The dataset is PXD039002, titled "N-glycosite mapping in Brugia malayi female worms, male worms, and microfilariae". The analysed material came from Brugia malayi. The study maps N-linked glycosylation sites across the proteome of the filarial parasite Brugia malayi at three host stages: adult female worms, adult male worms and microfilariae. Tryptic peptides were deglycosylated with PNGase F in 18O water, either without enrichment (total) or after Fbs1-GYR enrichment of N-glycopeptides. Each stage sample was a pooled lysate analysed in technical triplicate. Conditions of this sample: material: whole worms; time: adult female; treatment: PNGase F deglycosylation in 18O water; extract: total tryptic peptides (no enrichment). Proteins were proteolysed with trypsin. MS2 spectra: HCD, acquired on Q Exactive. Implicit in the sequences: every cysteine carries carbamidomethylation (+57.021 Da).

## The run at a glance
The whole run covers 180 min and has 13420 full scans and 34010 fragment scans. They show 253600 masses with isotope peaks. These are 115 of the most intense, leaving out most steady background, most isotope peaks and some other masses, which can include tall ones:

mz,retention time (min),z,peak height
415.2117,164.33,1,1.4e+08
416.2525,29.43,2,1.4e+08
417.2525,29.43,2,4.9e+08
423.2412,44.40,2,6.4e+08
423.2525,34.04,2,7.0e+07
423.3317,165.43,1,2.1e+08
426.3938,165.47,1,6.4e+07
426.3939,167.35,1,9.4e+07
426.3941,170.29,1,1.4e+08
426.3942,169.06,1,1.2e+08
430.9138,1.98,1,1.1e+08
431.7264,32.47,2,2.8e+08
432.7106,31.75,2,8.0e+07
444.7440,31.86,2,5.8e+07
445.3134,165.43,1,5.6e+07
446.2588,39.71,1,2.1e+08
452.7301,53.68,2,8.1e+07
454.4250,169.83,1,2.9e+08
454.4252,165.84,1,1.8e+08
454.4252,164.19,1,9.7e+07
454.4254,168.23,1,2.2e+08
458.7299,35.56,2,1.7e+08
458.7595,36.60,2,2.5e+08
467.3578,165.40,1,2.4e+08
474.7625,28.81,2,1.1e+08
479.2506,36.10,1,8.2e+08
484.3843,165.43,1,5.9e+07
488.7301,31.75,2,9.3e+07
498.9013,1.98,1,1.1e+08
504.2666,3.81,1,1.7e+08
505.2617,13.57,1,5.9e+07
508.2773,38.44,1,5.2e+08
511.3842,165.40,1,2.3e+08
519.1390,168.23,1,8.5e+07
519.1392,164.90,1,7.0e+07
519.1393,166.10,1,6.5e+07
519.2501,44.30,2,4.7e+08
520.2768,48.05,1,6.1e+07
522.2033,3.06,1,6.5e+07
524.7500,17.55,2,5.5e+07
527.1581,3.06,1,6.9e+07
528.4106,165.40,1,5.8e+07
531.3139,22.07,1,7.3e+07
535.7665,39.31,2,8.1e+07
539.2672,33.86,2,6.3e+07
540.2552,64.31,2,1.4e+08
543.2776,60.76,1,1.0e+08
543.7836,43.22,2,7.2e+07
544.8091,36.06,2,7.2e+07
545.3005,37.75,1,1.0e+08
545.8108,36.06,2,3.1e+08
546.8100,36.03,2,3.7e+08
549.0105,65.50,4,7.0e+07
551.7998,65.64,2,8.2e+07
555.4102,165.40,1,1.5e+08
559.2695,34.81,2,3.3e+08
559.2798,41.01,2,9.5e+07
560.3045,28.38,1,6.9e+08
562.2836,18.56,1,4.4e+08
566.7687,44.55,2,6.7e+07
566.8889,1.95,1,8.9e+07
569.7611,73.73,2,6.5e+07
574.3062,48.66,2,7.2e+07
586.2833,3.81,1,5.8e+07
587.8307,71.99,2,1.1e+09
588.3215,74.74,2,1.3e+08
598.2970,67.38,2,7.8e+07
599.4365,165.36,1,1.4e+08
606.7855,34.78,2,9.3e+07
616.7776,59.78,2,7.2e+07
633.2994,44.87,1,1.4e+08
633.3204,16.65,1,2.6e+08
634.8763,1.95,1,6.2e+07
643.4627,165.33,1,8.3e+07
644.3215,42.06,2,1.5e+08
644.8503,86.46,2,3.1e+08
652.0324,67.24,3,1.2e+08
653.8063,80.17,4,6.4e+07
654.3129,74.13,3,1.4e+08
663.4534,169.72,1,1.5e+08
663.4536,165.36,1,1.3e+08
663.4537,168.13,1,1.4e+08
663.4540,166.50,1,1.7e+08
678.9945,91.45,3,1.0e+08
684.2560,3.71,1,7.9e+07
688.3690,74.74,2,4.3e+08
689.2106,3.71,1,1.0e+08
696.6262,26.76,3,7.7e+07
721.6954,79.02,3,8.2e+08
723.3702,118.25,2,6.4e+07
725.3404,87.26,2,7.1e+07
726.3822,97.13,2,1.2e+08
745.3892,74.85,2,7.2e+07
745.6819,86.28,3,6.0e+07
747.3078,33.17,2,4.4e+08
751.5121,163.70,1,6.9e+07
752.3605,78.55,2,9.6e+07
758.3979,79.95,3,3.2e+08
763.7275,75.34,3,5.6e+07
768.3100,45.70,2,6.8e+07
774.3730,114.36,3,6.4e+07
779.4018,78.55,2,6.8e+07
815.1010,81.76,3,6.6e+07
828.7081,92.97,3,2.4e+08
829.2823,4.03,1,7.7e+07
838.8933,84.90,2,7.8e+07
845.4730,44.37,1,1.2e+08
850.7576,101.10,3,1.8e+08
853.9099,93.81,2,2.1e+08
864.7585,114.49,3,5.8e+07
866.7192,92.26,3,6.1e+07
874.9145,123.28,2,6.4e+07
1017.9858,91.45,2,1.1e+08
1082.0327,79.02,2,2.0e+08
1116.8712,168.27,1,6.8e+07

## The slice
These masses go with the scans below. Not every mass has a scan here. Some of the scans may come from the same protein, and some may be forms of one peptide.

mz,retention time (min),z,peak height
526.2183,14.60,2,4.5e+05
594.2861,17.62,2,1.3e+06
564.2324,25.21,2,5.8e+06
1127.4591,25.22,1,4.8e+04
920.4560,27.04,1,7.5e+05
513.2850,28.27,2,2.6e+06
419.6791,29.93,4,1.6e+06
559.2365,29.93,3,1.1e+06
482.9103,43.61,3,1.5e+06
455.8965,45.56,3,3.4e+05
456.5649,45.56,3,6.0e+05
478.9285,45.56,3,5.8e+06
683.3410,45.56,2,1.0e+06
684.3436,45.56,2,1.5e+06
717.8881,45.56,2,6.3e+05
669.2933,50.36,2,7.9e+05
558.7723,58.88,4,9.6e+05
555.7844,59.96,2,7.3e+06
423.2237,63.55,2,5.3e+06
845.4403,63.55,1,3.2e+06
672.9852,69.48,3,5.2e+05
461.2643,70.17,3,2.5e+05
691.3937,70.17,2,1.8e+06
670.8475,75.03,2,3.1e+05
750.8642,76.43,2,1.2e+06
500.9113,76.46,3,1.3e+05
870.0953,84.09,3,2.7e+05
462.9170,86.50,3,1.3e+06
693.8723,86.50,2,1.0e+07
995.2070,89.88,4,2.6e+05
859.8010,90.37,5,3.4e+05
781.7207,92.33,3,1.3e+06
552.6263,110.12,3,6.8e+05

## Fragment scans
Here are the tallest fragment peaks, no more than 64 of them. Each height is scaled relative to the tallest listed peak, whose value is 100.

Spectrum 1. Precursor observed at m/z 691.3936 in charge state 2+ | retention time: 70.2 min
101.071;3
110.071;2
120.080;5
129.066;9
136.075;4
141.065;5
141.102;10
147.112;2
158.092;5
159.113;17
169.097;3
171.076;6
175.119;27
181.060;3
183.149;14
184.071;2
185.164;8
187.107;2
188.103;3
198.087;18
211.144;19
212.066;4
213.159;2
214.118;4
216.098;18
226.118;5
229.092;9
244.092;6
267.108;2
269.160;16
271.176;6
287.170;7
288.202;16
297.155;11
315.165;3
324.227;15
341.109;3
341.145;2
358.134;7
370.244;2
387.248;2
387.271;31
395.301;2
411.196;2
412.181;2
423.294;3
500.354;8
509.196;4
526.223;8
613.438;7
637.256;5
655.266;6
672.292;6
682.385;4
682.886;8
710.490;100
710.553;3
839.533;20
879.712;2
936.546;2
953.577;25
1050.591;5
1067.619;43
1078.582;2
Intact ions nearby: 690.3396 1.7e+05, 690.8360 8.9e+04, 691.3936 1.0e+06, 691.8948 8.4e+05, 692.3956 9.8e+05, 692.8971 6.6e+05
Peak annotations: 101.071 a2, 129.066 b2, 158.092 y1-NH3, 159.113 internal SV-CO, 169.097 internal SV-H2O, 175.119 y1, 183.149 internal PL-CO, 185.164 internal IV-CO, 187.107 internal SV, 188.103 a3, 198.087 b3-H2O, 211.144 internal PL, 213.159 internal IV, 214.118 internal VN, 216.098 b3, 229.092 internal NN, 244.092 internal NE, 271.176 y2-NH3, 287.170 a4, 288.202 y2, 297.155 b4-H2O, 315.165 b4, 324.227 internal PLI, 341.145 internal NEP, 358.134 internal NNE, 370.244 y3-NH3, 387.271 y3, 411.196 b5-H2O, 412.181 b5-NH3, 423.294 internal PLIV, 500.354 y4, 526.223 b6-NH3, 613.438 y5, 655.266 b7-NH3, 672.292 b7, 682.385 prec-H2O²⁺, 710.490 y6, 839.533 y7, 936.546 y8-NH3, 953.577 y8, 1050.591 y9-NH3, 1067.619 y9
Ranking:
* AGSVNNEPLIVLR (prob. 0.99)

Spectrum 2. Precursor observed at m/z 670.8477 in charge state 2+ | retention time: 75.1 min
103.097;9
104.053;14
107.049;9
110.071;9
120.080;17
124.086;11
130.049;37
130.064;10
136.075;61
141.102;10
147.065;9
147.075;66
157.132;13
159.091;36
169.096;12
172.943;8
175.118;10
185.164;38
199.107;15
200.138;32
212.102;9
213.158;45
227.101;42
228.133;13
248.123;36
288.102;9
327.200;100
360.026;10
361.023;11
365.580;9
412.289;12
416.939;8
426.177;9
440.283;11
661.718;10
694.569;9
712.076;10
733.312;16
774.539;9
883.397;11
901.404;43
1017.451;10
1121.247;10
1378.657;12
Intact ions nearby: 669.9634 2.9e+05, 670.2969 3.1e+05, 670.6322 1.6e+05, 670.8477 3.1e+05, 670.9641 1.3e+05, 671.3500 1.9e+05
Peak annotations: 104.053 M immonium, 130.049 y1-NH3, 141.102 internal PA-CO, 147.075 y1, 169.096 internal PA, 185.164 a2, 199.107 internal PE-CO, 200.138 internal NI-CO, 213.158 b2, 227.101 internal PE, 228.133 internal NI, 248.123 y2, 327.200 b3, 412.289 a4, 440.283 b4, 733.312 y6, 883.397 y8-H2O, 901.404 y8
Ranking:
* IVNIPAPEMQTQ (prob. 0.99)

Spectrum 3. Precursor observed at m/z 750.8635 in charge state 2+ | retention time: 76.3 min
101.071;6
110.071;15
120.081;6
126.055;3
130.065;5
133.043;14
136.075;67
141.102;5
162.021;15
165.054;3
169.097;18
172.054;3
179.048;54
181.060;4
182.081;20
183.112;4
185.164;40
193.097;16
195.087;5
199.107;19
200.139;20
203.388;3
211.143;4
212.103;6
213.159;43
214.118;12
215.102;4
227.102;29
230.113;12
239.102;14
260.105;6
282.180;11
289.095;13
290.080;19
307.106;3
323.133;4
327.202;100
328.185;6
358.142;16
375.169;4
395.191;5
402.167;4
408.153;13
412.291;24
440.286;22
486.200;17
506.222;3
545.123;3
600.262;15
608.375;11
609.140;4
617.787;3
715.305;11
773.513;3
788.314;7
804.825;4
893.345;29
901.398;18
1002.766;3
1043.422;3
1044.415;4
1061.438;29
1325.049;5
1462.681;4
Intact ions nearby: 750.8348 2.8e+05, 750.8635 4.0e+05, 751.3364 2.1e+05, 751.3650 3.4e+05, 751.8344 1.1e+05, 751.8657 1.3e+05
Relative to scan 2, the neutral mass is about 160.03 Da heavier. The peaks in common include that scan's b2, b3 and b4. Shifted by that mass: scan 2's y1 to 307.106 (y2 here), y2 to 408.153 (y3 here), y6 to 893.345 (y7 here), y8 to 1061.438 (y9 here).
Peak annotations: 101.071 Q immonium, 133.043 C(cam) immonium, 141.102 internal PA-CO, 169.097 internal PA, 179.048 y1, 185.164 a2, 199.107 internal PE-CO, 211.143 internal IP, 212.103 internal QT-H2O, 213.159 b2, 214.118 internal VN, 227.102 internal PE, 230.113 internal QT, 260.105 internal MQ, 282.180 internal IPA, 289.095 y2-H2O, 290.080 y2-NH3, 307.106 y2, 327.202 b3, 358.142 internal PEM, 395.191 internal PAPE, 408.153 y3, 412.291 a4, 440.286 b4, 486.200 internal PEMQ, 608.375 b6, 715.305 internal PEMQTQ, 893.345 y7, 1043.422 y9-H2O, 1044.415 y9-NH3, 1061.438 y9
Ranking:
* IVNIPAPEMQTQC (prob. 0.99)

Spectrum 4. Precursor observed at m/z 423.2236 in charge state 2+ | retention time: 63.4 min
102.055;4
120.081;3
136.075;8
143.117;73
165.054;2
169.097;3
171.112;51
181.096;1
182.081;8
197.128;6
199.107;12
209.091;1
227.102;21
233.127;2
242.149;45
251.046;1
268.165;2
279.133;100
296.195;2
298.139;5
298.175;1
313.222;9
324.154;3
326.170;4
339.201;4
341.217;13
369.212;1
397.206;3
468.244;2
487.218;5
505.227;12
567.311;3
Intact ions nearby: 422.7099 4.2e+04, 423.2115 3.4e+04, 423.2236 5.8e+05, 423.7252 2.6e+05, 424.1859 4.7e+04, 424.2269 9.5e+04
Peak annotations: 102.055 E immonium, 136.075 Y immonium, 143.117 a2, 171.112 b2, 182.081 y1, 197.128 internal VP, 199.107 internal PE-CO, 209.091 internal PE-H2O, 227.102 internal PE, 242.149 b3, 268.165 internal AVP, 279.133 y2, 313.222 a4, 324.154 internal PEP, 326.170 internal VPE, 341.217 b4, 397.206 internal AVPE, 487.218 y4-H2O, 505.227 y4, 567.311 b6
Ranking:
* AVAVPEPY (prob. 0.98)

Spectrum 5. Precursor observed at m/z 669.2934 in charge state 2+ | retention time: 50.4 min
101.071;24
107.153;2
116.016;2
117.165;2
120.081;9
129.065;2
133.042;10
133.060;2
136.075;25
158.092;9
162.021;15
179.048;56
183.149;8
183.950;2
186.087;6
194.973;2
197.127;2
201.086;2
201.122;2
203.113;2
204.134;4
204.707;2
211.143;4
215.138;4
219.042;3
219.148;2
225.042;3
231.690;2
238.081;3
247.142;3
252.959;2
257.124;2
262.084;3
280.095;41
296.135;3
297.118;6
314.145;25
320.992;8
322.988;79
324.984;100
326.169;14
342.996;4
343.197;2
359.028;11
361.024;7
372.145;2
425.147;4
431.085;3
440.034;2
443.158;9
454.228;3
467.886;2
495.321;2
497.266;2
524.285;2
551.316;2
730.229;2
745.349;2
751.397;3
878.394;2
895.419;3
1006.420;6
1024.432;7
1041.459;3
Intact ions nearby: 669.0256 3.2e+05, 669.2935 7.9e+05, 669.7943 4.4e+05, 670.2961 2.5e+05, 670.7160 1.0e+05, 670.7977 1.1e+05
Peak annotations: 101.071 Q immonium, 133.042 C(cam) immonium, 136.075 Y immonium, 158.092 a2, 179.048 y1, 186.087 b2, 257.124 internal QGA, 262.084 y2-H2O, 280.095 y2, 296.135 b3-H2O, 297.118 b3-NH3, 314.145 b3, 326.169 internal PLD, 425.147 y3-H2O, 443.158 y3, 454.228 internal QPLD, 524.285 b5, 878.394 b9-NH3, 895.419 b9, 1006.420 y9-H2O, 1024.432 y9, 1041.459 b10-NH3
Ranking:
* NAQPLDQGAYTC (prob. 0.99)

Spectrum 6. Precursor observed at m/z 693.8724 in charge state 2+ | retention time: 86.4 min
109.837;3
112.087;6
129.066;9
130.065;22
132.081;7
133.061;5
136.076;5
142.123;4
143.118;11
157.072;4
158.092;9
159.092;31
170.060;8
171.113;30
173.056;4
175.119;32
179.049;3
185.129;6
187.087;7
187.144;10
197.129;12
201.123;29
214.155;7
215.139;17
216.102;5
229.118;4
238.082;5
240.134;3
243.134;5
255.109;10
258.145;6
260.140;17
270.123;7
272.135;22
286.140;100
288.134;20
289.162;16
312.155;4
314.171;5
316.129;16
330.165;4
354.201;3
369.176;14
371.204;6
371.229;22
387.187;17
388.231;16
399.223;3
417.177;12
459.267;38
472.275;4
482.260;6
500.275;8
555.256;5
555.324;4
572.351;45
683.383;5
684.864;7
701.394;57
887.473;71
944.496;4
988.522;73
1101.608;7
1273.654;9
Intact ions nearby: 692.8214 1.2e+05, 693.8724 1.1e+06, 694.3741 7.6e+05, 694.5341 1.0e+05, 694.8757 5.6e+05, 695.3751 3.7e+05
Peak annotations: 112.087 R-NH3 immonium, 143.118 a2, 158.092 y1-NH3, 159.092 W immonium, 171.113 b2, 173.056 internal GD, 175.119 y1, 185.129 internal IA, 187.144 internal IT-CO, 197.129 internal IT-H2O, 201.123 internal DI-CO, 215.139 internal IT, 229.118 internal DI, 243.134 internal EI, 258.145 a3, 260.140 internal TW-CO, 270.123 internal TW-H2O, 272.135 y2-NH3, 286.140 b3, 288.134 internal TW, 289.162 y2, 312.155 internal DIT-H2O, 314.171 internal EIA, 316.129 internal WE, 330.165 internal DIT, 371.204 y3-NH3, 371.229 a4, 387.187 internal GDIT, 388.231 y3, 399.223 b4, 417.177 internal TWE, 459.267 y4, 472.275 a5, 482.260 b5-H2O, 500.275 b5, 555.324 y5-NH3, 572.351 y5, 683.383 y6-H2O, 684.864 prec-H2O²⁺, 701.394 y6, 887.473 y7, 988.522 y8, 1101.608 y9, 1273.654 y11
Ranking:
* LGDITWEIAVNR (prob. 0.99)

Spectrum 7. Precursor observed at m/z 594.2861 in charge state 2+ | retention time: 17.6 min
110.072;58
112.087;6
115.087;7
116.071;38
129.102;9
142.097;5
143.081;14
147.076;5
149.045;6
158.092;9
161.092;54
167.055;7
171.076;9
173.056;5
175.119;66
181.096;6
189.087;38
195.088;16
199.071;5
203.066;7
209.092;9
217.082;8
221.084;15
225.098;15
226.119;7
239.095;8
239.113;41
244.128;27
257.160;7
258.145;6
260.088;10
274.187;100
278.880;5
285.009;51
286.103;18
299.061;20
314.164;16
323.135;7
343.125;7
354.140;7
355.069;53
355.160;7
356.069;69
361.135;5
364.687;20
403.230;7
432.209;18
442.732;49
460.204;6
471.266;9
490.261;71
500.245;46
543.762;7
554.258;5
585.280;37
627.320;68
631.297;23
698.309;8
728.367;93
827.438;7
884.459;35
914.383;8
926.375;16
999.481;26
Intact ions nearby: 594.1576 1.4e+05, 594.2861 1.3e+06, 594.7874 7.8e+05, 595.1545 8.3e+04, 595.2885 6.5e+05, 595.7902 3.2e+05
Peak annotations: 110.072 H immonium, 112.087 R-NH3 immonium, 158.092 y1-NH3, 161.092 a2, 171.076 b2-H2O, 173.056 internal DG, 175.119 y1, 189.087 b2, 199.071 internal SE-H2O, 203.066 internal SD, 217.082 internal SE, 225.098 internal HS, 239.113 internal TH, 257.160 y2-NH3, 258.145 internal GVT, 260.088 internal SDG, 274.187 y2, 286.103 b3-H2O, 314.164 y5²⁺, 343.125 b4-H2O, 354.140 internal HSE, 361.135 b4, 364.687 y6²⁺, 403.230 y3, 432.209 a5, 442.732 y8²⁺, 460.204 b5, 490.261 y4, 500.245 y9²⁺, 543.762 y10²⁺, 585.280 prec-H2O²⁺, 627.320 y5, 698.309 b7, 728.367 y6, 827.438 y7, 884.459 y8, 914.383 b9, 999.481 y9
Ranking:
* TSDGVTHSEVR (prob. 0.99)

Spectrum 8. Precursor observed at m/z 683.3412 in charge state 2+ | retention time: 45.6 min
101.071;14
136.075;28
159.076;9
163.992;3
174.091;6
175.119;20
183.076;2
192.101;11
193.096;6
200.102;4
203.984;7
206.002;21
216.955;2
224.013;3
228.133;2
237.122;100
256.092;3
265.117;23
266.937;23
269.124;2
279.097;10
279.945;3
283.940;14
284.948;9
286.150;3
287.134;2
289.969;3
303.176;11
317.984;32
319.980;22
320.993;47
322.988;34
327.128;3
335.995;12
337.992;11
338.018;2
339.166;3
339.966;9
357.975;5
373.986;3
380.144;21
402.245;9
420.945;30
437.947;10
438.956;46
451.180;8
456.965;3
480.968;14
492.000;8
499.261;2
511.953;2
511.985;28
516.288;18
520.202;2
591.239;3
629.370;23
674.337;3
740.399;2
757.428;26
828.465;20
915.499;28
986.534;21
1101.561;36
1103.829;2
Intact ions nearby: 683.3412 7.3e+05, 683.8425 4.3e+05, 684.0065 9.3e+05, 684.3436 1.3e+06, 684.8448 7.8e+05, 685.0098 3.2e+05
Peak annotations: 101.071 Q immonium, 136.075 Y immonium, 159.076 internal AS, 175.119 y1, 200.102 internal AQ, 228.133 internal LN, 237.122 a2, 265.117 b2, 269.124 internal SAQ-H2O, 279.097 internal YD, 286.150 y2-NH3, 287.134 internal SAQ, 303.176 y2, 380.144 b3, 402.245 y3, 451.180 b4, 499.261 y4-NH3, 516.288 y4, 520.202 b5-H2O, 591.239 b6-H2O, 629.370 y5, 674.337 prec-H2O²⁺, 740.399 y6-NH3, 757.428 y6, 828.465 y7, 915.499 y8, 986.534 y9, 1101.561 y10
Ranking:
* TYDASAQLNVQR (prob. 0.99)

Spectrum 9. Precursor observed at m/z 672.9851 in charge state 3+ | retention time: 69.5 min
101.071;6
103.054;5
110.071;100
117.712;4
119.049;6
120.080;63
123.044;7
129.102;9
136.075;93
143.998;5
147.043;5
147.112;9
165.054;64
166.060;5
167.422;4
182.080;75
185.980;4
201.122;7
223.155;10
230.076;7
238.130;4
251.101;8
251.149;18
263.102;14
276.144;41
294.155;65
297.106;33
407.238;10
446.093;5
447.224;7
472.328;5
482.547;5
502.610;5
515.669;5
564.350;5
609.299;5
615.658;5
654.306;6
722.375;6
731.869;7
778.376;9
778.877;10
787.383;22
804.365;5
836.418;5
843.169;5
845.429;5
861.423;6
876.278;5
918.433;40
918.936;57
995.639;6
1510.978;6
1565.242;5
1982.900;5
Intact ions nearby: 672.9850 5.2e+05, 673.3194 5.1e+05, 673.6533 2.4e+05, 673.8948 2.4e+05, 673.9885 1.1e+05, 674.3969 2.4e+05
Peak annotations: 101.071 Q immonium, 110.071 H immonium, 120.080 F immonium, 129.102 a2, 136.075 Y immonium, 182.080 y1, 201.122 internal IS, 223.155 internal HI-CO, 251.149 internal HI, 263.102 internal FD, 276.144 b3-H2O, 294.155 b3, 297.106 y2, 407.238 b4, 447.224 b9²⁺, 609.299 b6, 722.375 b7, 778.376 b15-H2O²⁺, 778.877 b15-NH3²⁺, 787.383 b15²⁺, 836.418 b8, 918.433 b17²⁺, 918.936 b17²⁺ iso1
Ranking:
* GVHISDINGQIHSSQFDY (prob. 0.99)

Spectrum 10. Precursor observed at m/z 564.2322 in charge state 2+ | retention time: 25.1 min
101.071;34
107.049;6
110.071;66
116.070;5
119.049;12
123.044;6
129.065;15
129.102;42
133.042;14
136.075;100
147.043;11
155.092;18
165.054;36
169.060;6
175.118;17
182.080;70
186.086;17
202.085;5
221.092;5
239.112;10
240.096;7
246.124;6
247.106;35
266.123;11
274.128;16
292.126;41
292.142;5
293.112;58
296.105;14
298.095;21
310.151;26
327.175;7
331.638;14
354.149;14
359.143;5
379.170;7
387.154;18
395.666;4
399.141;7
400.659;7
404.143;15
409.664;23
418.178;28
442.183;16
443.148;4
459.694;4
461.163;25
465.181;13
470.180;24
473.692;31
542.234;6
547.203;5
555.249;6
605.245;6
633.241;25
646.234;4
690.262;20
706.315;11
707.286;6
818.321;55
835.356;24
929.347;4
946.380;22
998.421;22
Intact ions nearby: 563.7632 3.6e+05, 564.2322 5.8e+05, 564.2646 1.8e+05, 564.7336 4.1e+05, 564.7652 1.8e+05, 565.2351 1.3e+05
Peak annotations: 101.071 Q immonium, 110.071 H immonium, 133.042 C(cam) immonium, 136.075 Y immonium, 182.080 y1, 186.086 internal GQ, 221.092 internal YG, 239.112 internal TH, 292.126 y2-H2O, 292.142 b3-H2O, 293.112 y2-NH3, 298.095 internal HC, 310.151 b3, 399.141 internal THC, 400.659 b7-H2O²⁺, 409.664 b7²⁺, 442.183 a4, 465.181 b8-NH3²⁺, 470.180 b4, 473.692 b8²⁺, 605.245 a5, 633.241 b5, 690.262 b6, 818.321 b7, 929.347 b8-NH3, 946.380 b8
Ranking:
* ATHCYGQQY (prob. 0.99)

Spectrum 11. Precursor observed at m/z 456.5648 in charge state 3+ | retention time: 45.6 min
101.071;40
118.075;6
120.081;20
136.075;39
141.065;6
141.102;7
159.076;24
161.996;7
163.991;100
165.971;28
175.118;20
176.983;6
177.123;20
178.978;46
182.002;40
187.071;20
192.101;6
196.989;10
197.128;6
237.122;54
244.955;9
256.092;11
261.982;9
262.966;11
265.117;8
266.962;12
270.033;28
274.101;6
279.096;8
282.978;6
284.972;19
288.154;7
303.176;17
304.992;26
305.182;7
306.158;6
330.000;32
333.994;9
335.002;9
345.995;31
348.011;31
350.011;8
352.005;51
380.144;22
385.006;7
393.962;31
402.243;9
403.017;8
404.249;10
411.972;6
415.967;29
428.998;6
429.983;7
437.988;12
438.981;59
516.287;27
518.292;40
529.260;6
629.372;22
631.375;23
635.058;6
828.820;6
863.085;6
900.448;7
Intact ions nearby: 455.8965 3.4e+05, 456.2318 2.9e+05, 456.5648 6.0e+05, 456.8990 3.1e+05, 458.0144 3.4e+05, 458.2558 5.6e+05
Peak annotations: 101.071 Q immonium, 136.075 Y immonium, 175.118 y1, 237.122 a2, 265.117 b2, 303.176 y2, 380.144 b3, 402.243 y3, 516.287 y4, 629.372 y5
Ranking:
* TYDASAQLNVQR at M+2 (prob. 0.95)

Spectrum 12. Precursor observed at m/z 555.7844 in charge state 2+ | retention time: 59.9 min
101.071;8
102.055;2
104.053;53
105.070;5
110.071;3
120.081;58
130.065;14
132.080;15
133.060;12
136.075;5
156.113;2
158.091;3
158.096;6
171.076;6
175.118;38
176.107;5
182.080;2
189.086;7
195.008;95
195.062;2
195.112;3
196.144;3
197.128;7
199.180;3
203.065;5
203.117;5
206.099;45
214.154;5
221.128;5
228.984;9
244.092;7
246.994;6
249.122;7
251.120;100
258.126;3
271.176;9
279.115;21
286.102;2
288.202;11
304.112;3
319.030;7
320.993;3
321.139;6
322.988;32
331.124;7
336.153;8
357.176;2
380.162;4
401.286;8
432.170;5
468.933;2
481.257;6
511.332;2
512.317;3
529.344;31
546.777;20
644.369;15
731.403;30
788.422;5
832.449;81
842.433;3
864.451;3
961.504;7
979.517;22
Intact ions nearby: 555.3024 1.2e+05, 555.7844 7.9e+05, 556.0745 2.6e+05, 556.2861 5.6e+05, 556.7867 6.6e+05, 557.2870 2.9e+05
Peak annotations: 101.071 Q immonium, 104.053 M immonium, 120.081 F immonium, 158.091 y1-NH3, 171.076 internal TS-H2O, 175.118 y1, 189.086 internal TS, 203.065 internal SD, 221.128 internal FT-CO, 244.092 internal DQ, 249.122 internal FT, 251.120 a2, 271.176 y2-NH3, 279.115 b2, 286.102 internal TSD-H2O, 288.202 y2, 304.112 internal TSD, 331.124 internal SDQ, 336.153 internal FTS, 357.176 internal DQI, 380.162 b3, 401.286 y3, 432.170 internal TSDQ, 481.257 y8-H2O²⁺, 511.332 y4-H2O, 512.317 y4-NH3, 529.344 y4, 546.777 prec-H2O²⁺, 644.369 y5, 731.403 y6, 832.449 y7, 961.504 y8-H2O, 979.517 y8
Ranking:
* MFTSDQIIR (prob. 0.99)

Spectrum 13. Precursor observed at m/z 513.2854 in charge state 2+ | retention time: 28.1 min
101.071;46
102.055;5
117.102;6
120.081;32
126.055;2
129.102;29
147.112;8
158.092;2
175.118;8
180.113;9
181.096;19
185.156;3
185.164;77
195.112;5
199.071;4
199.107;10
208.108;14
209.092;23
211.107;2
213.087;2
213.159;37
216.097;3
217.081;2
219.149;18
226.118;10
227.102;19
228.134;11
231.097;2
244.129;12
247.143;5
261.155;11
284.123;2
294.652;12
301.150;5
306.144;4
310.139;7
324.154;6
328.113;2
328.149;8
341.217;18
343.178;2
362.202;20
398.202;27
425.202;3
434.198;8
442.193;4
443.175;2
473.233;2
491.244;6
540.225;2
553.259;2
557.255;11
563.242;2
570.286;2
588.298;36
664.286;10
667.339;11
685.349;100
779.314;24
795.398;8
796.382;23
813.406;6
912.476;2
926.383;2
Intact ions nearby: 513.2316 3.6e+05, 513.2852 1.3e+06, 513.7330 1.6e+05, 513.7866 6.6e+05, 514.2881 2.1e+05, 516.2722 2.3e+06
Peak annotations: 101.071 Q immonium, 102.055 E immonium, 129.102 y1-H2O, 147.112 y1, 185.164 a2, 195.112 internal PP, 199.107 internal PE-CO, 209.092 internal PE-H2O, 213.087 internal ET-H2O, 213.159 b2, 216.097 internal TN, 226.118 internal QP, 227.102 internal PE, 228.134 internal VQ, 231.097 internal ET, 244.129 y2-NH3, 261.155 y2, 294.652 y5²⁺, 306.144 internal PPE-H2O, 310.139 internal PET-H2O, 324.154 internal PPE, 328.149 internal PET, 341.217 b3, 343.178 y6²⁺, 362.202 y3, 398.202 y7-H2O²⁺, 425.202 internal PPET, 442.193 internal PETN, 473.233 y4-H2O, 491.244 y4, 570.286 y5-H2O, 588.298 y5, 667.339 y6-H2O, 685.349 y6, 795.398 y7-H2O, 796.382 y7-NH3, 813.406 y7, 912.476 y8
Ranking:
* IVQPPETNK (prob. 0.99)

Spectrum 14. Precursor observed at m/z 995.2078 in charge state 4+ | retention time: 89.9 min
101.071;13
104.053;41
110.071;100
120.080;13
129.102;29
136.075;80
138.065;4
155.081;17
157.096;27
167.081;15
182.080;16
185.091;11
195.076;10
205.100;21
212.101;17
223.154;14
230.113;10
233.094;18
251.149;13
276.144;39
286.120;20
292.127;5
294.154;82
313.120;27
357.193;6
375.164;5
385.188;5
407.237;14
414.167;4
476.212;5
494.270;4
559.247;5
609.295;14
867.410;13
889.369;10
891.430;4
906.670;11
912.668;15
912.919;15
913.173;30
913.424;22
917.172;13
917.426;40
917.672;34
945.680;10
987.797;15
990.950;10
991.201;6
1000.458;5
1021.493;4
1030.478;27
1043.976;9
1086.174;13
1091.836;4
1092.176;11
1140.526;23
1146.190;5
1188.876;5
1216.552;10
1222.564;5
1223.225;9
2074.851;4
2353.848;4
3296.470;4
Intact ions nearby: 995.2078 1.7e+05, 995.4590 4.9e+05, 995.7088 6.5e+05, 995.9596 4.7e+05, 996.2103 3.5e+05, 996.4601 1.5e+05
Against scan 9, the neutral mass is about 1960.87 Da heavier. Recurring here: scan 9's b3, b4, b6 and y1.
Peak annotations: 101.071 Q immonium, 104.053 M immonium, 110.071 H immonium, 120.080 F immonium, 129.102 a2, 136.075 Y immonium, 155.081 internal PG, 157.096 b2, 167.081 internal PS-H2O, 182.080 y1, 185.091 internal PS, 205.100 internal TM-CO, 212.101 internal QT-H2O, 223.154 internal HI-CO, 230.113 internal QT, 233.094 internal TM, 251.149 internal HI, 276.144 b3-H2O, 286.120 internal PGM, 292.127 internal YQ, 294.154 b3, 313.120 y2, 385.188 internal PGMV, 407.237 b4, 414.167 y3, 476.212 internal PSYQ, 494.270 b5, 609.295 b6, 889.369 y7, 990.950 prec-NH3⁴⁺, 991.201 prec-NH3⁴⁺ iso1, 1021.493 b10, 1030.478 b28³⁺, 1091.836 b30³⁺, 1092.176 b30³⁺ iso1, 1146.190 b31³⁺, 1188.876 b32³⁺, 1222.564 b33³⁺
Ranking:
* GVHISDINGQIHSSQFDYSKPGMVTFNEPSYQTMY (prob. 0.90)

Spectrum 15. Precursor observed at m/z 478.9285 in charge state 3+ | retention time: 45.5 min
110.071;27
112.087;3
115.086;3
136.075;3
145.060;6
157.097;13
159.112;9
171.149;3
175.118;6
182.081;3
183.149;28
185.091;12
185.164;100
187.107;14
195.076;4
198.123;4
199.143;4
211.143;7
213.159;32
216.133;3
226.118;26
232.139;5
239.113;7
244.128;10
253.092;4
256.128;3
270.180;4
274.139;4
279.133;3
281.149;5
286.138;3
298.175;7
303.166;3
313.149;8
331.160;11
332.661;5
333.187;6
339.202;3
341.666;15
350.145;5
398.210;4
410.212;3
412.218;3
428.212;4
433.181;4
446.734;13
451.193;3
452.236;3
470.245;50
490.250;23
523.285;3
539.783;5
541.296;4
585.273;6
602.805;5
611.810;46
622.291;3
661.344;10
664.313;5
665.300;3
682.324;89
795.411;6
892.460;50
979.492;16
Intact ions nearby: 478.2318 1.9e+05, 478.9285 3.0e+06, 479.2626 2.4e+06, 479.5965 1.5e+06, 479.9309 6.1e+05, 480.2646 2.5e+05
Peak annotations: 110.071 H immonium, 112.087 R-NH3 immonium, 145.060 internal GS, 157.097 internal VG, 159.112 internal SV-CO, 175.118 y1, 183.149 internal PI-CO, 185.091 internal SP, 185.164 a2, 187.107 internal SV, 211.143 internal PI, 213.159 b2, 226.118 internal VGS-H2O, 232.139 y2, 239.113 internal HT, 244.128 internal VGS, 253.092 internal DH, 256.128 internal SVS-H2O, 270.180 b3, 274.139 internal SVS, 298.175 internal SPI, 331.160 internal GSVS, 332.661 y6-H2O²⁺, 333.187 y3, 339.202 b4-H2O, 341.666 y6²⁺, 350.145 internal PDH, 398.210 y7²⁺, 446.734 y8²⁺, 451.193 internal PDHT, 452.236 y4-H2O, 470.245 y4, 490.250 y9²⁺, 539.783 y10²⁺, 585.273 y5, 602.805 y12-H2O²⁺, 611.810 y12²⁺, 661.344 y13²⁺, 664.313 y6-H2O, 665.300 y6-NH3, 682.324 y6, 795.411 y7, 892.460 y8, 979.492 y9
Ranking:
* IVGSVSPIPDHTGR (prob. 0.99)

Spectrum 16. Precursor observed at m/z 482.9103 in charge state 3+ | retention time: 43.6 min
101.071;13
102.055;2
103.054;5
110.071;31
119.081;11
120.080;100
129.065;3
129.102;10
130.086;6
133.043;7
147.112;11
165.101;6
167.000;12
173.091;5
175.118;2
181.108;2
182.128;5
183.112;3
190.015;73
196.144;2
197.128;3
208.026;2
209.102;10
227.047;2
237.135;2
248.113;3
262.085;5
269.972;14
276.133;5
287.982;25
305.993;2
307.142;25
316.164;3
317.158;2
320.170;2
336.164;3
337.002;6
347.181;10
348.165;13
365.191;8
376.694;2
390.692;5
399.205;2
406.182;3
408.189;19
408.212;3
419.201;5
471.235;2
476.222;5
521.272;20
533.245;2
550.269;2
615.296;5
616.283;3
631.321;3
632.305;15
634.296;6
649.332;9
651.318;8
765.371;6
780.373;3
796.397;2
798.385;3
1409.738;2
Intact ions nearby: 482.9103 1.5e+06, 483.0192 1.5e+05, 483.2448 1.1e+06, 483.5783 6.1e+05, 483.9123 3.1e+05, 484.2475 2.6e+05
Peak annotations: 101.071 a1, 110.071 H immonium, 120.080 F immonium, 129.065 internal AG, 129.102 y1-H2O, 130.086 y1-NH3, 133.043 C(cam) immonium, 147.112 y1, 181.108 internal HA-CO, 209.102 internal HA, 237.135 internal VH, 262.085 internal TC, 276.133 internal FQ, 307.142 y2, 316.164 y5-H2O²⁺, 317.158 b7-H2O²⁺, 347.181 b3-H2O, 348.165 b3-NH3, 365.191 b3, 390.692 b8-H2O²⁺, 408.189 y3, 419.201 b4-NH3, 476.222 b5-NH3, 521.272 y4, 533.245 b6-NH3, 550.269 b6, 631.321 y5-H2O, 632.305 y5-NH3, 634.296 b7-NH3, 649.332 y5, 651.318 b7, 780.373 b8-H2O, 796.397 y6, 798.385 b8
Ranking:
* QVHAGGTFQLTCK (prob. 0.99)

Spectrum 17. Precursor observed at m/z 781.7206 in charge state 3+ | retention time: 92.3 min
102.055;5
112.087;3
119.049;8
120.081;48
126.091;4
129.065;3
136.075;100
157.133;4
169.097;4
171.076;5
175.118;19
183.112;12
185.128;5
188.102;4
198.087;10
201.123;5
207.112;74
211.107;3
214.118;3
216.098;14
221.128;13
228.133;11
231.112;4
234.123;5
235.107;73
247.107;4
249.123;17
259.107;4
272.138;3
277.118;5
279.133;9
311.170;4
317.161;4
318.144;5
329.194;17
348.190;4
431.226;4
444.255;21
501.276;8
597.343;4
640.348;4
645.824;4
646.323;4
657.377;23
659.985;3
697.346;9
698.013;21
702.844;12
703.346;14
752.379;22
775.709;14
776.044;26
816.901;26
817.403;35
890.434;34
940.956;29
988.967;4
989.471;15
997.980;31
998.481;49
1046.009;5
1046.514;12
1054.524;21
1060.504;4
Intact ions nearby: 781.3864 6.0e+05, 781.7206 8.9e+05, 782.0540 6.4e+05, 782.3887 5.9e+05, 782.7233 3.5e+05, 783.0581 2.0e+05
Peak annotations: 102.055 E immonium, 112.087 R-NH3 immonium, 120.081 F immonium, 136.075 Y immonium, 157.133 internal AI-CO, 169.097 internal PA, 175.118 y1, 185.128 internal AI, 188.102 internal NT-CO, 198.087 internal NT-H2O, 207.112 a2, 214.118 y4-NH3²⁺, 216.098 internal NT, 221.128 internal TF-CO, 228.133 internal IN, 231.112 internal TF-H2O, 235.107 b2, 249.123 internal TF, 259.107 internal FE-H2O, 277.118 internal FE, 329.194 y6²⁺, 348.190 b3, 444.255 y4, 640.348 y6-NH3, 645.824 y11²⁺, 646.323 y11²⁺ iso1, 657.377 y6, 702.844 y12²⁺, 703.346 y18³⁺, 752.379 y13²⁺, 775.709 prec-NH3³⁺, 776.044 prec-NH3³⁺ iso1, 816.901 y14²⁺, 817.403 y14²⁺ iso1, 890.434 y15²⁺, 940.956 y16²⁺, 988.967 y17-H2O²⁺, 989.471 b17-H2O²⁺, 997.980 y17²⁺, 998.481 b17²⁺, 1046.009 y18-NH3²⁺, 1046.514 y18-NH3²⁺ iso1, 1054.524 y18²⁺
Ranking:
* YAINTFEVNFEELDGRPATR at M+1 (prob. 0.99)

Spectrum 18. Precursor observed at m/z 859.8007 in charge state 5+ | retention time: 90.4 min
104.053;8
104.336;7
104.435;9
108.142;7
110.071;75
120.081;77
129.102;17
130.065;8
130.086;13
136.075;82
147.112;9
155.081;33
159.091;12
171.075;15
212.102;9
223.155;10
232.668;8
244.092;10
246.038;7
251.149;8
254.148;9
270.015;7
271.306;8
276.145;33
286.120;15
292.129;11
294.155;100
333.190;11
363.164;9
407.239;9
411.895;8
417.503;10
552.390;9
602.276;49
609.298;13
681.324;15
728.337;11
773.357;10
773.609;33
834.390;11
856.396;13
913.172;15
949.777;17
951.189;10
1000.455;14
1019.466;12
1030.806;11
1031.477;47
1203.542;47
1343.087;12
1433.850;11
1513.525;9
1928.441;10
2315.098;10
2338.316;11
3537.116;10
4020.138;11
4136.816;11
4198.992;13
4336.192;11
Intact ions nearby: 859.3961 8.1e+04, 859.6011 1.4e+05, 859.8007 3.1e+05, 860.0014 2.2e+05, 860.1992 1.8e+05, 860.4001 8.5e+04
Peak annotations: 104.053 M immonium, 110.071 H immonium, 120.081 F immonium, 129.102 a2, 130.086 y1-NH3, 136.075 Y immonium, 147.112 y1, 155.081 internal PG, 159.091 W immonium, 223.155 internal HI-CO, 244.092 internal NE, 251.149 internal HI, 276.145 b3-H2O, 286.120 internal PGM, 292.129 internal YQ, 294.155 b3, 333.190 y2, 363.164 internal SQF, 407.239 b4, 602.276 y9²⁺, 609.298 b6, 728.337 y5, 856.396 y6, 949.777 b26³⁺, 1000.455 b18²⁺, 1019.466 y7, 1030.806 b28³⁺, 1203.542 y9, 4136.816 y35
Ranking:
* GVHISDIN[+0.9840]GQIHSSQFDYSKPGMVTFNEPSYQTMYWK at M+2 (prob. 0.80)

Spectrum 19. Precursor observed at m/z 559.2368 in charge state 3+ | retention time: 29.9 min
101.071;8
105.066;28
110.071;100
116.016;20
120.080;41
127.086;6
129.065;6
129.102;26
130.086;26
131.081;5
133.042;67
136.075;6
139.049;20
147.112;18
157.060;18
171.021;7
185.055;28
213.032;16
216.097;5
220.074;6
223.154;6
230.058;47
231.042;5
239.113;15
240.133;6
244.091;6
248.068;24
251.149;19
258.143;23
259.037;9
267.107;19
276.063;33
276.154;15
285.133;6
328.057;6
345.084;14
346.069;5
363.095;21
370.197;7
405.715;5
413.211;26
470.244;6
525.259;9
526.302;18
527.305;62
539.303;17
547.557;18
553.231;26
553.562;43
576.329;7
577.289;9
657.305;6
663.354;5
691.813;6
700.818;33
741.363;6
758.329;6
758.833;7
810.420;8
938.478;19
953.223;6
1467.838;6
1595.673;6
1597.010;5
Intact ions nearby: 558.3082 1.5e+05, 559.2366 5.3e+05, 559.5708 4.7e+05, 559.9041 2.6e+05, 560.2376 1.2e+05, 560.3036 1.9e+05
Peak annotations: 101.071 Q immonium, 110.071 H immonium, 120.080 F immonium, 129.065 internal GA, 129.102 y1-H2O, 130.086 y1-NH3, 133.042 a1, 147.112 y1, 216.097 internal SQ, 223.154 internal HL-CO, 239.113 internal HE-CO, 248.068 a2, 251.149 internal HL, 258.143 y2-H2O, 267.107 internal HE, 276.063 b2, 276.154 y2, 285.133 internal FH, 345.084 b3-H2O, 363.095 b3, 405.715 y6²⁺, 413.211 y3, 525.259 y9-NH3²⁺, 553.231 prec-H2O³⁺, 553.562 prec-NH3³⁺, 577.289 y10²⁺, 657.305 y11²⁺, 663.354 y5, 691.813 y12-H2O²⁺, 700.818 y12²⁺, 758.329 y13²⁺, 758.833 y13²⁺ iso1, 810.420 y6, 938.478 y8
Ranking:
* CDSCSQGAFHLHEK (prob. 0.99)

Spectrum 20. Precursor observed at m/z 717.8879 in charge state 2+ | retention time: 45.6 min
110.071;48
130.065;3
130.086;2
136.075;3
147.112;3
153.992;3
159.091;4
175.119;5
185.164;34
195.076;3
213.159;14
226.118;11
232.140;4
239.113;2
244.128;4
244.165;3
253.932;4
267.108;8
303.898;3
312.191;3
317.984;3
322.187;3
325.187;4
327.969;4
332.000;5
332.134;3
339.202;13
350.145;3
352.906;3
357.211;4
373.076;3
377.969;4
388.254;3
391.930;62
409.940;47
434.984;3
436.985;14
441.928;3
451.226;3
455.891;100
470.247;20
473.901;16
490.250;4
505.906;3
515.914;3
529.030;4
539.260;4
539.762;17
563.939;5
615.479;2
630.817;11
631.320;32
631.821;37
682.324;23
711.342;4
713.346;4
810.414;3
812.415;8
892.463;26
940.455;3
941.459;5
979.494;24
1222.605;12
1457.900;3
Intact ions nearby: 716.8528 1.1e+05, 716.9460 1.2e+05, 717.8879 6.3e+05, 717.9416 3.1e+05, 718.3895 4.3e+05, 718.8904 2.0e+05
The same neutral mass as scan 15, at another charge and at about the same time. Recurring here: scan 15's b2, y1, y2, y4, y6, y8, y9 and y9²⁺.
Peak annotations: 110.071 H immonium, 175.119 y1, 185.164 a2, 213.159 b2, 226.118 internal VGS-H2O, 232.140 y2, 244.128 internal VGS, 339.202 b4-H2O, 350.145 internal PDH, 357.211 b4, 470.247 y4, 490.250 y9²⁺, 682.324 y6, 892.463 y8, 979.494 y9, 1222.605 y12
Ranking:
* IVGSVSPIPDHTGR (prob. 0.99)

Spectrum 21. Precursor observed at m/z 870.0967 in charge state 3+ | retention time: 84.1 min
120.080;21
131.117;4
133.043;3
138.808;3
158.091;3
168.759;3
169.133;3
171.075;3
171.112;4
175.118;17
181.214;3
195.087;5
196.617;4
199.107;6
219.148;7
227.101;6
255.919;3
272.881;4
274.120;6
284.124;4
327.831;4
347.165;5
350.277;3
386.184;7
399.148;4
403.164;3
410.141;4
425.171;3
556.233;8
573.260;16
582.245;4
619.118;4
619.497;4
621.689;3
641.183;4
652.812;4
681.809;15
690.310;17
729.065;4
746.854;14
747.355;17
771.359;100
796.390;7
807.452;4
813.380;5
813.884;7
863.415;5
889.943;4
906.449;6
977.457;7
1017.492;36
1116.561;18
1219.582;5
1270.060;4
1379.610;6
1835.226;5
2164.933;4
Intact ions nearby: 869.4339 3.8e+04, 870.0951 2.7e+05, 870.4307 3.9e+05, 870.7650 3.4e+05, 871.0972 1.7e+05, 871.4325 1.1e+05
Peak annotations: 120.080 F immonium, 133.043 C(cam) immonium, 158.091 y1-NH3, 171.112 internal IG, 175.118 y1, 195.087 internal GH, 199.107 internal PT, 227.101 internal EP, 274.120 b2, 284.124 internal PEG, 347.165 y3, 386.184 y7²⁺, 399.148 internal PEGD, 403.164 b3, 556.233 y5-NH3, 573.260 y5, 690.310 b12²⁺, 746.854 b13²⁺, 747.355 b13²⁺ iso1, 771.359 y7, 796.390 b14²⁺, 906.449 b8, 1017.492 y9, 1116.561 y10, 1379.610 b12
Ranking:
* ICEPIGHVEETNIVFVPTPEGDR (prob. 0.90)

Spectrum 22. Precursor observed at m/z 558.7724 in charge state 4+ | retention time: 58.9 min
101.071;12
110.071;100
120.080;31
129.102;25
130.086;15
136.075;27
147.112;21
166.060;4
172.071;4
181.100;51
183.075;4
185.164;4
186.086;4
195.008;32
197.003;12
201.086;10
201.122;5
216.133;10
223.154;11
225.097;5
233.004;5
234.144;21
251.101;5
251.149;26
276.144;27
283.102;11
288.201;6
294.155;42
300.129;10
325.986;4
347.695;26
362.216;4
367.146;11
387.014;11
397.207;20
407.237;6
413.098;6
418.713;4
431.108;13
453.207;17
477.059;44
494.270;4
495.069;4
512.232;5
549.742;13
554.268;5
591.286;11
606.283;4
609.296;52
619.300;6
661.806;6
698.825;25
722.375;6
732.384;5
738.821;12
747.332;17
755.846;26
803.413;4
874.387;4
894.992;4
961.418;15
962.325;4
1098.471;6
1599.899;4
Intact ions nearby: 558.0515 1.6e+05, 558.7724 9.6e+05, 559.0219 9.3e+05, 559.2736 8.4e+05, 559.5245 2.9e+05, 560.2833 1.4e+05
Against scan 9, the neutral mass is about 215.13 Da heavier. Shared peaks include that scan's b3, b4, b6 and b7. Shifted by that mass: that scan's y1 to 397.207 (y3 here), y2 to 512.232 (y4 here).
Peak annotations: 101.071 Q immonium, 110.071 H immonium, 120.080 F immonium, 129.102 a2, 130.086 y1-NH3, 136.075 Y immonium, 147.112 y1, 172.071 internal NG, 186.086 internal GQ, 201.122 internal IS, 216.133 y2-H2O, 223.154 internal HI-CO, 225.097 internal HS, 234.144 y2, 251.101 internal YS, 251.149 internal HI, 276.144 b3-H2O, 294.155 b3, 300.129 internal NGQ, 397.207 y3, 407.237 b4, 418.713 b8²⁺, 453.207 internal HISD, 494.270 b5, 512.232 y4, 549.742 y9²⁺, 554.268 prec-H2O⁴⁺, 591.286 b6-H2O, 606.283 y10²⁺, 609.296 b6, 661.806 y11-NH3²⁺, 698.825 y12²⁺, 722.375 b7, 747.332 y13-NH3²⁺, 755.846 y13²⁺, 874.387 y7, 961.418 y8, 1098.471 y9
Ranking:
* GVHISDINGQIHSSQFDYSK (prob. 0.99)

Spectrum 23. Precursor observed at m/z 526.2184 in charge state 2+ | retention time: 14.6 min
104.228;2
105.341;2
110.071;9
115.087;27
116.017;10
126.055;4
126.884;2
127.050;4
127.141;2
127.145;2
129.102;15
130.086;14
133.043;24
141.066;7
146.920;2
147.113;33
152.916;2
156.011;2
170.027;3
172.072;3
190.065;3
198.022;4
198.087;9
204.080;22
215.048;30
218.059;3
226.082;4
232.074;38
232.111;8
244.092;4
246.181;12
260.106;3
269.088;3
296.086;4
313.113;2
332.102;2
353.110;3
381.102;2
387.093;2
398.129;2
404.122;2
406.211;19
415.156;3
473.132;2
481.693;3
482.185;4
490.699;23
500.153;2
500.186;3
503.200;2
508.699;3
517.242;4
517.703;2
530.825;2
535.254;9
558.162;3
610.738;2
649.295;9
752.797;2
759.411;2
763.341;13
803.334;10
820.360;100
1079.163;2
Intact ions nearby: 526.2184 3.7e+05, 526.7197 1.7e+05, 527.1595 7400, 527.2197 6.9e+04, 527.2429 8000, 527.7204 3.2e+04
Peak annotations: 129.102 y1-H2O, 130.086 y1-NH3, 133.043 C(cam) immonium, 147.113 y1, 172.072 internal GN, 190.065 internal CG-CO, 204.080 a2, 218.059 internal CG, 226.082 internal NE-H2O, 232.074 b2, 232.111 internal CV-CO, 244.092 internal NE, 246.181 y2, 260.106 internal CV, 332.102 internal CGN, 404.122 internal NEC, 406.211 y3, 415.156 internal GNNE, 481.693 y8-H2O²⁺, 482.185 y8-NH3²⁺, 490.699 y8²⁺, 500.153 b5-NH3, 517.242 y4-H2O, 517.703 prec-NH3²⁺, 535.254 y4, 649.295 y5, 763.341 y6, 803.334 y7-NH3, 820.360 y7
Ranking:
* ACGNNECVK (prob. 0.99)

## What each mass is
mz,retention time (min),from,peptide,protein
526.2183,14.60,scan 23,ACGNNECVK,"UNC-52/Perlecan, putative (A0A4E9FES7)"
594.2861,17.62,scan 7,TSDGVTHSEVR,"UNC-52/Perlecan, putative (A0A4E9FES7)"
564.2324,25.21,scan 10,ATHCYGQQY,"UNC-52/Perlecan, putative (A0A4E9FES7)"
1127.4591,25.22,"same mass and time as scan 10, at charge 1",ATHCYGQQY,"UNC-52/Perlecan, putative (A0A4E9FES7)"
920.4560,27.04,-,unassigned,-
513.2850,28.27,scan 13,IVQPPETNK,"UNC-52/Perlecan, putative (A0A4E9FES7)"
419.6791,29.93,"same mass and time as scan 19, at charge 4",CDSCSQGAFHLHEK,"UNC-52/Perlecan, putative (A0A4E9FES7)"
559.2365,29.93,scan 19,CDSCSQGAFHLHEK,"UNC-52/Perlecan, putative (A0A4E9FES7)"
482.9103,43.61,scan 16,QVHAGGTFQLTCK,"UNC-52/Perlecan, putative (A0A4E9FES7)"
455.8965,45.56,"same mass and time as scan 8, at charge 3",TYDASAQLNVQR,"UNC-52/Perlecan, putative (A0A4E9FES7)"
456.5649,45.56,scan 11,TYDASAQLNVQR at M+2,"UNC-52/Perlecan, putative (A0A4E9FES7)"
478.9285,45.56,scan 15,IVGSVSPIPDHTGR,"UNC-52/Perlecan, putative (A0A4E9FES7)"
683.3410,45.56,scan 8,TYDASAQLNVQR,"UNC-52/Perlecan, putative (A0A4E9FES7)"
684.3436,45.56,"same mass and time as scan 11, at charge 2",TYDASAQLNVQR at M+2,"UNC-52/Perlecan, putative (A0A4E9FES7)"
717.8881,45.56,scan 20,IVGSVSPIPDHTGR,"UNC-52/Perlecan, putative (A0A4E9FES7)"
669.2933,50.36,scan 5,NAQPLDQGAYTC,"UNC-52/Perlecan, putative (A0A4E9FES7)"
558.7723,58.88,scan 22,GVHISDINGQIHSSQFDYSK,"UNC-52/Perlecan, putative (A0A4E9FES7)"
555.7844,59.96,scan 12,MFTSDQIIR,"UNC-52/Perlecan, putative (A0A4E9FES7)"
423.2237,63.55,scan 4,AVAVPEPY,"UNC-52/Perlecan, putative (A0A4E9FES7)"
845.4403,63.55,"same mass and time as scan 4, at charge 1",AVAVPEPY,"UNC-52/Perlecan, putative (A0A4E9FES7)"
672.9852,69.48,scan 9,GVHISDINGQIHSSQFDY,"UNC-52/Perlecan, putative (A0A4E9FES7)"
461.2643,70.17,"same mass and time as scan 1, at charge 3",AGSVNNEPLIVLR,"UNC-52/Perlecan, putative (A0A4E9FES7)"
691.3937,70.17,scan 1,AGSVNNEPLIVLR,"UNC-52/Perlecan, putative (A0A4E9FES7)"
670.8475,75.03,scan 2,IVNIPAPEMQTQ,"UNC-52/Perlecan, putative (A0A4E9FES7)"
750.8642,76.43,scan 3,IVNIPAPEMQTQC,"UNC-52/Perlecan, putative (A0A4E9FES7)"
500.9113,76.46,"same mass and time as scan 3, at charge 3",IVNIPAPEMQTQC,"UNC-52/Perlecan, putative (A0A4E9FES7)"
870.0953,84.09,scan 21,ICEPIGHVEETNIVFVPTPEGDR,"a variant or close relative of UNC-52/Perlecan, putative (A0A4E9FES7)"
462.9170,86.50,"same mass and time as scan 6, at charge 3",LGDITWEIAVNR,"UNC-52/Perlecan, putative (A0A4E9FES7)"
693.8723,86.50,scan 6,LGDITWEIAVNR,"UNC-52/Perlecan, putative (A0A4E9FES7)"
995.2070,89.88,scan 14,GVHISDINGQIHSSQFDYSKPGMVTFNEPSYQTMY,"UNC-52/Perlecan, putative (A0A4E9FES7)"
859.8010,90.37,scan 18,GVHISDIN[+0.9840]GQIHSSQFDYSKPGMVTFNEPSYQTMYWK at M+2 (uncertain),"UNC-52/Perlecan, putative (A0A4E9FES7), if the peptide is right"
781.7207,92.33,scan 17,YAINTFEVNFEELDGRPATR at M+1,"UNC-52/Perlecan, putative (A0A4E9FES7)"
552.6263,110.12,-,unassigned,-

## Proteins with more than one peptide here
- Scans 1, 2, 3, 4, 5, 6, 7, 8, 9, 10, 11, 12, 13, 14, 15, 16, 17, 19, 20, 21, 22 and 23: 20 peptides of UNC-52/Perlecan, putative (Bm8494, A0A4E9FES7) or of its close relatives. Scan 18 may belong here too.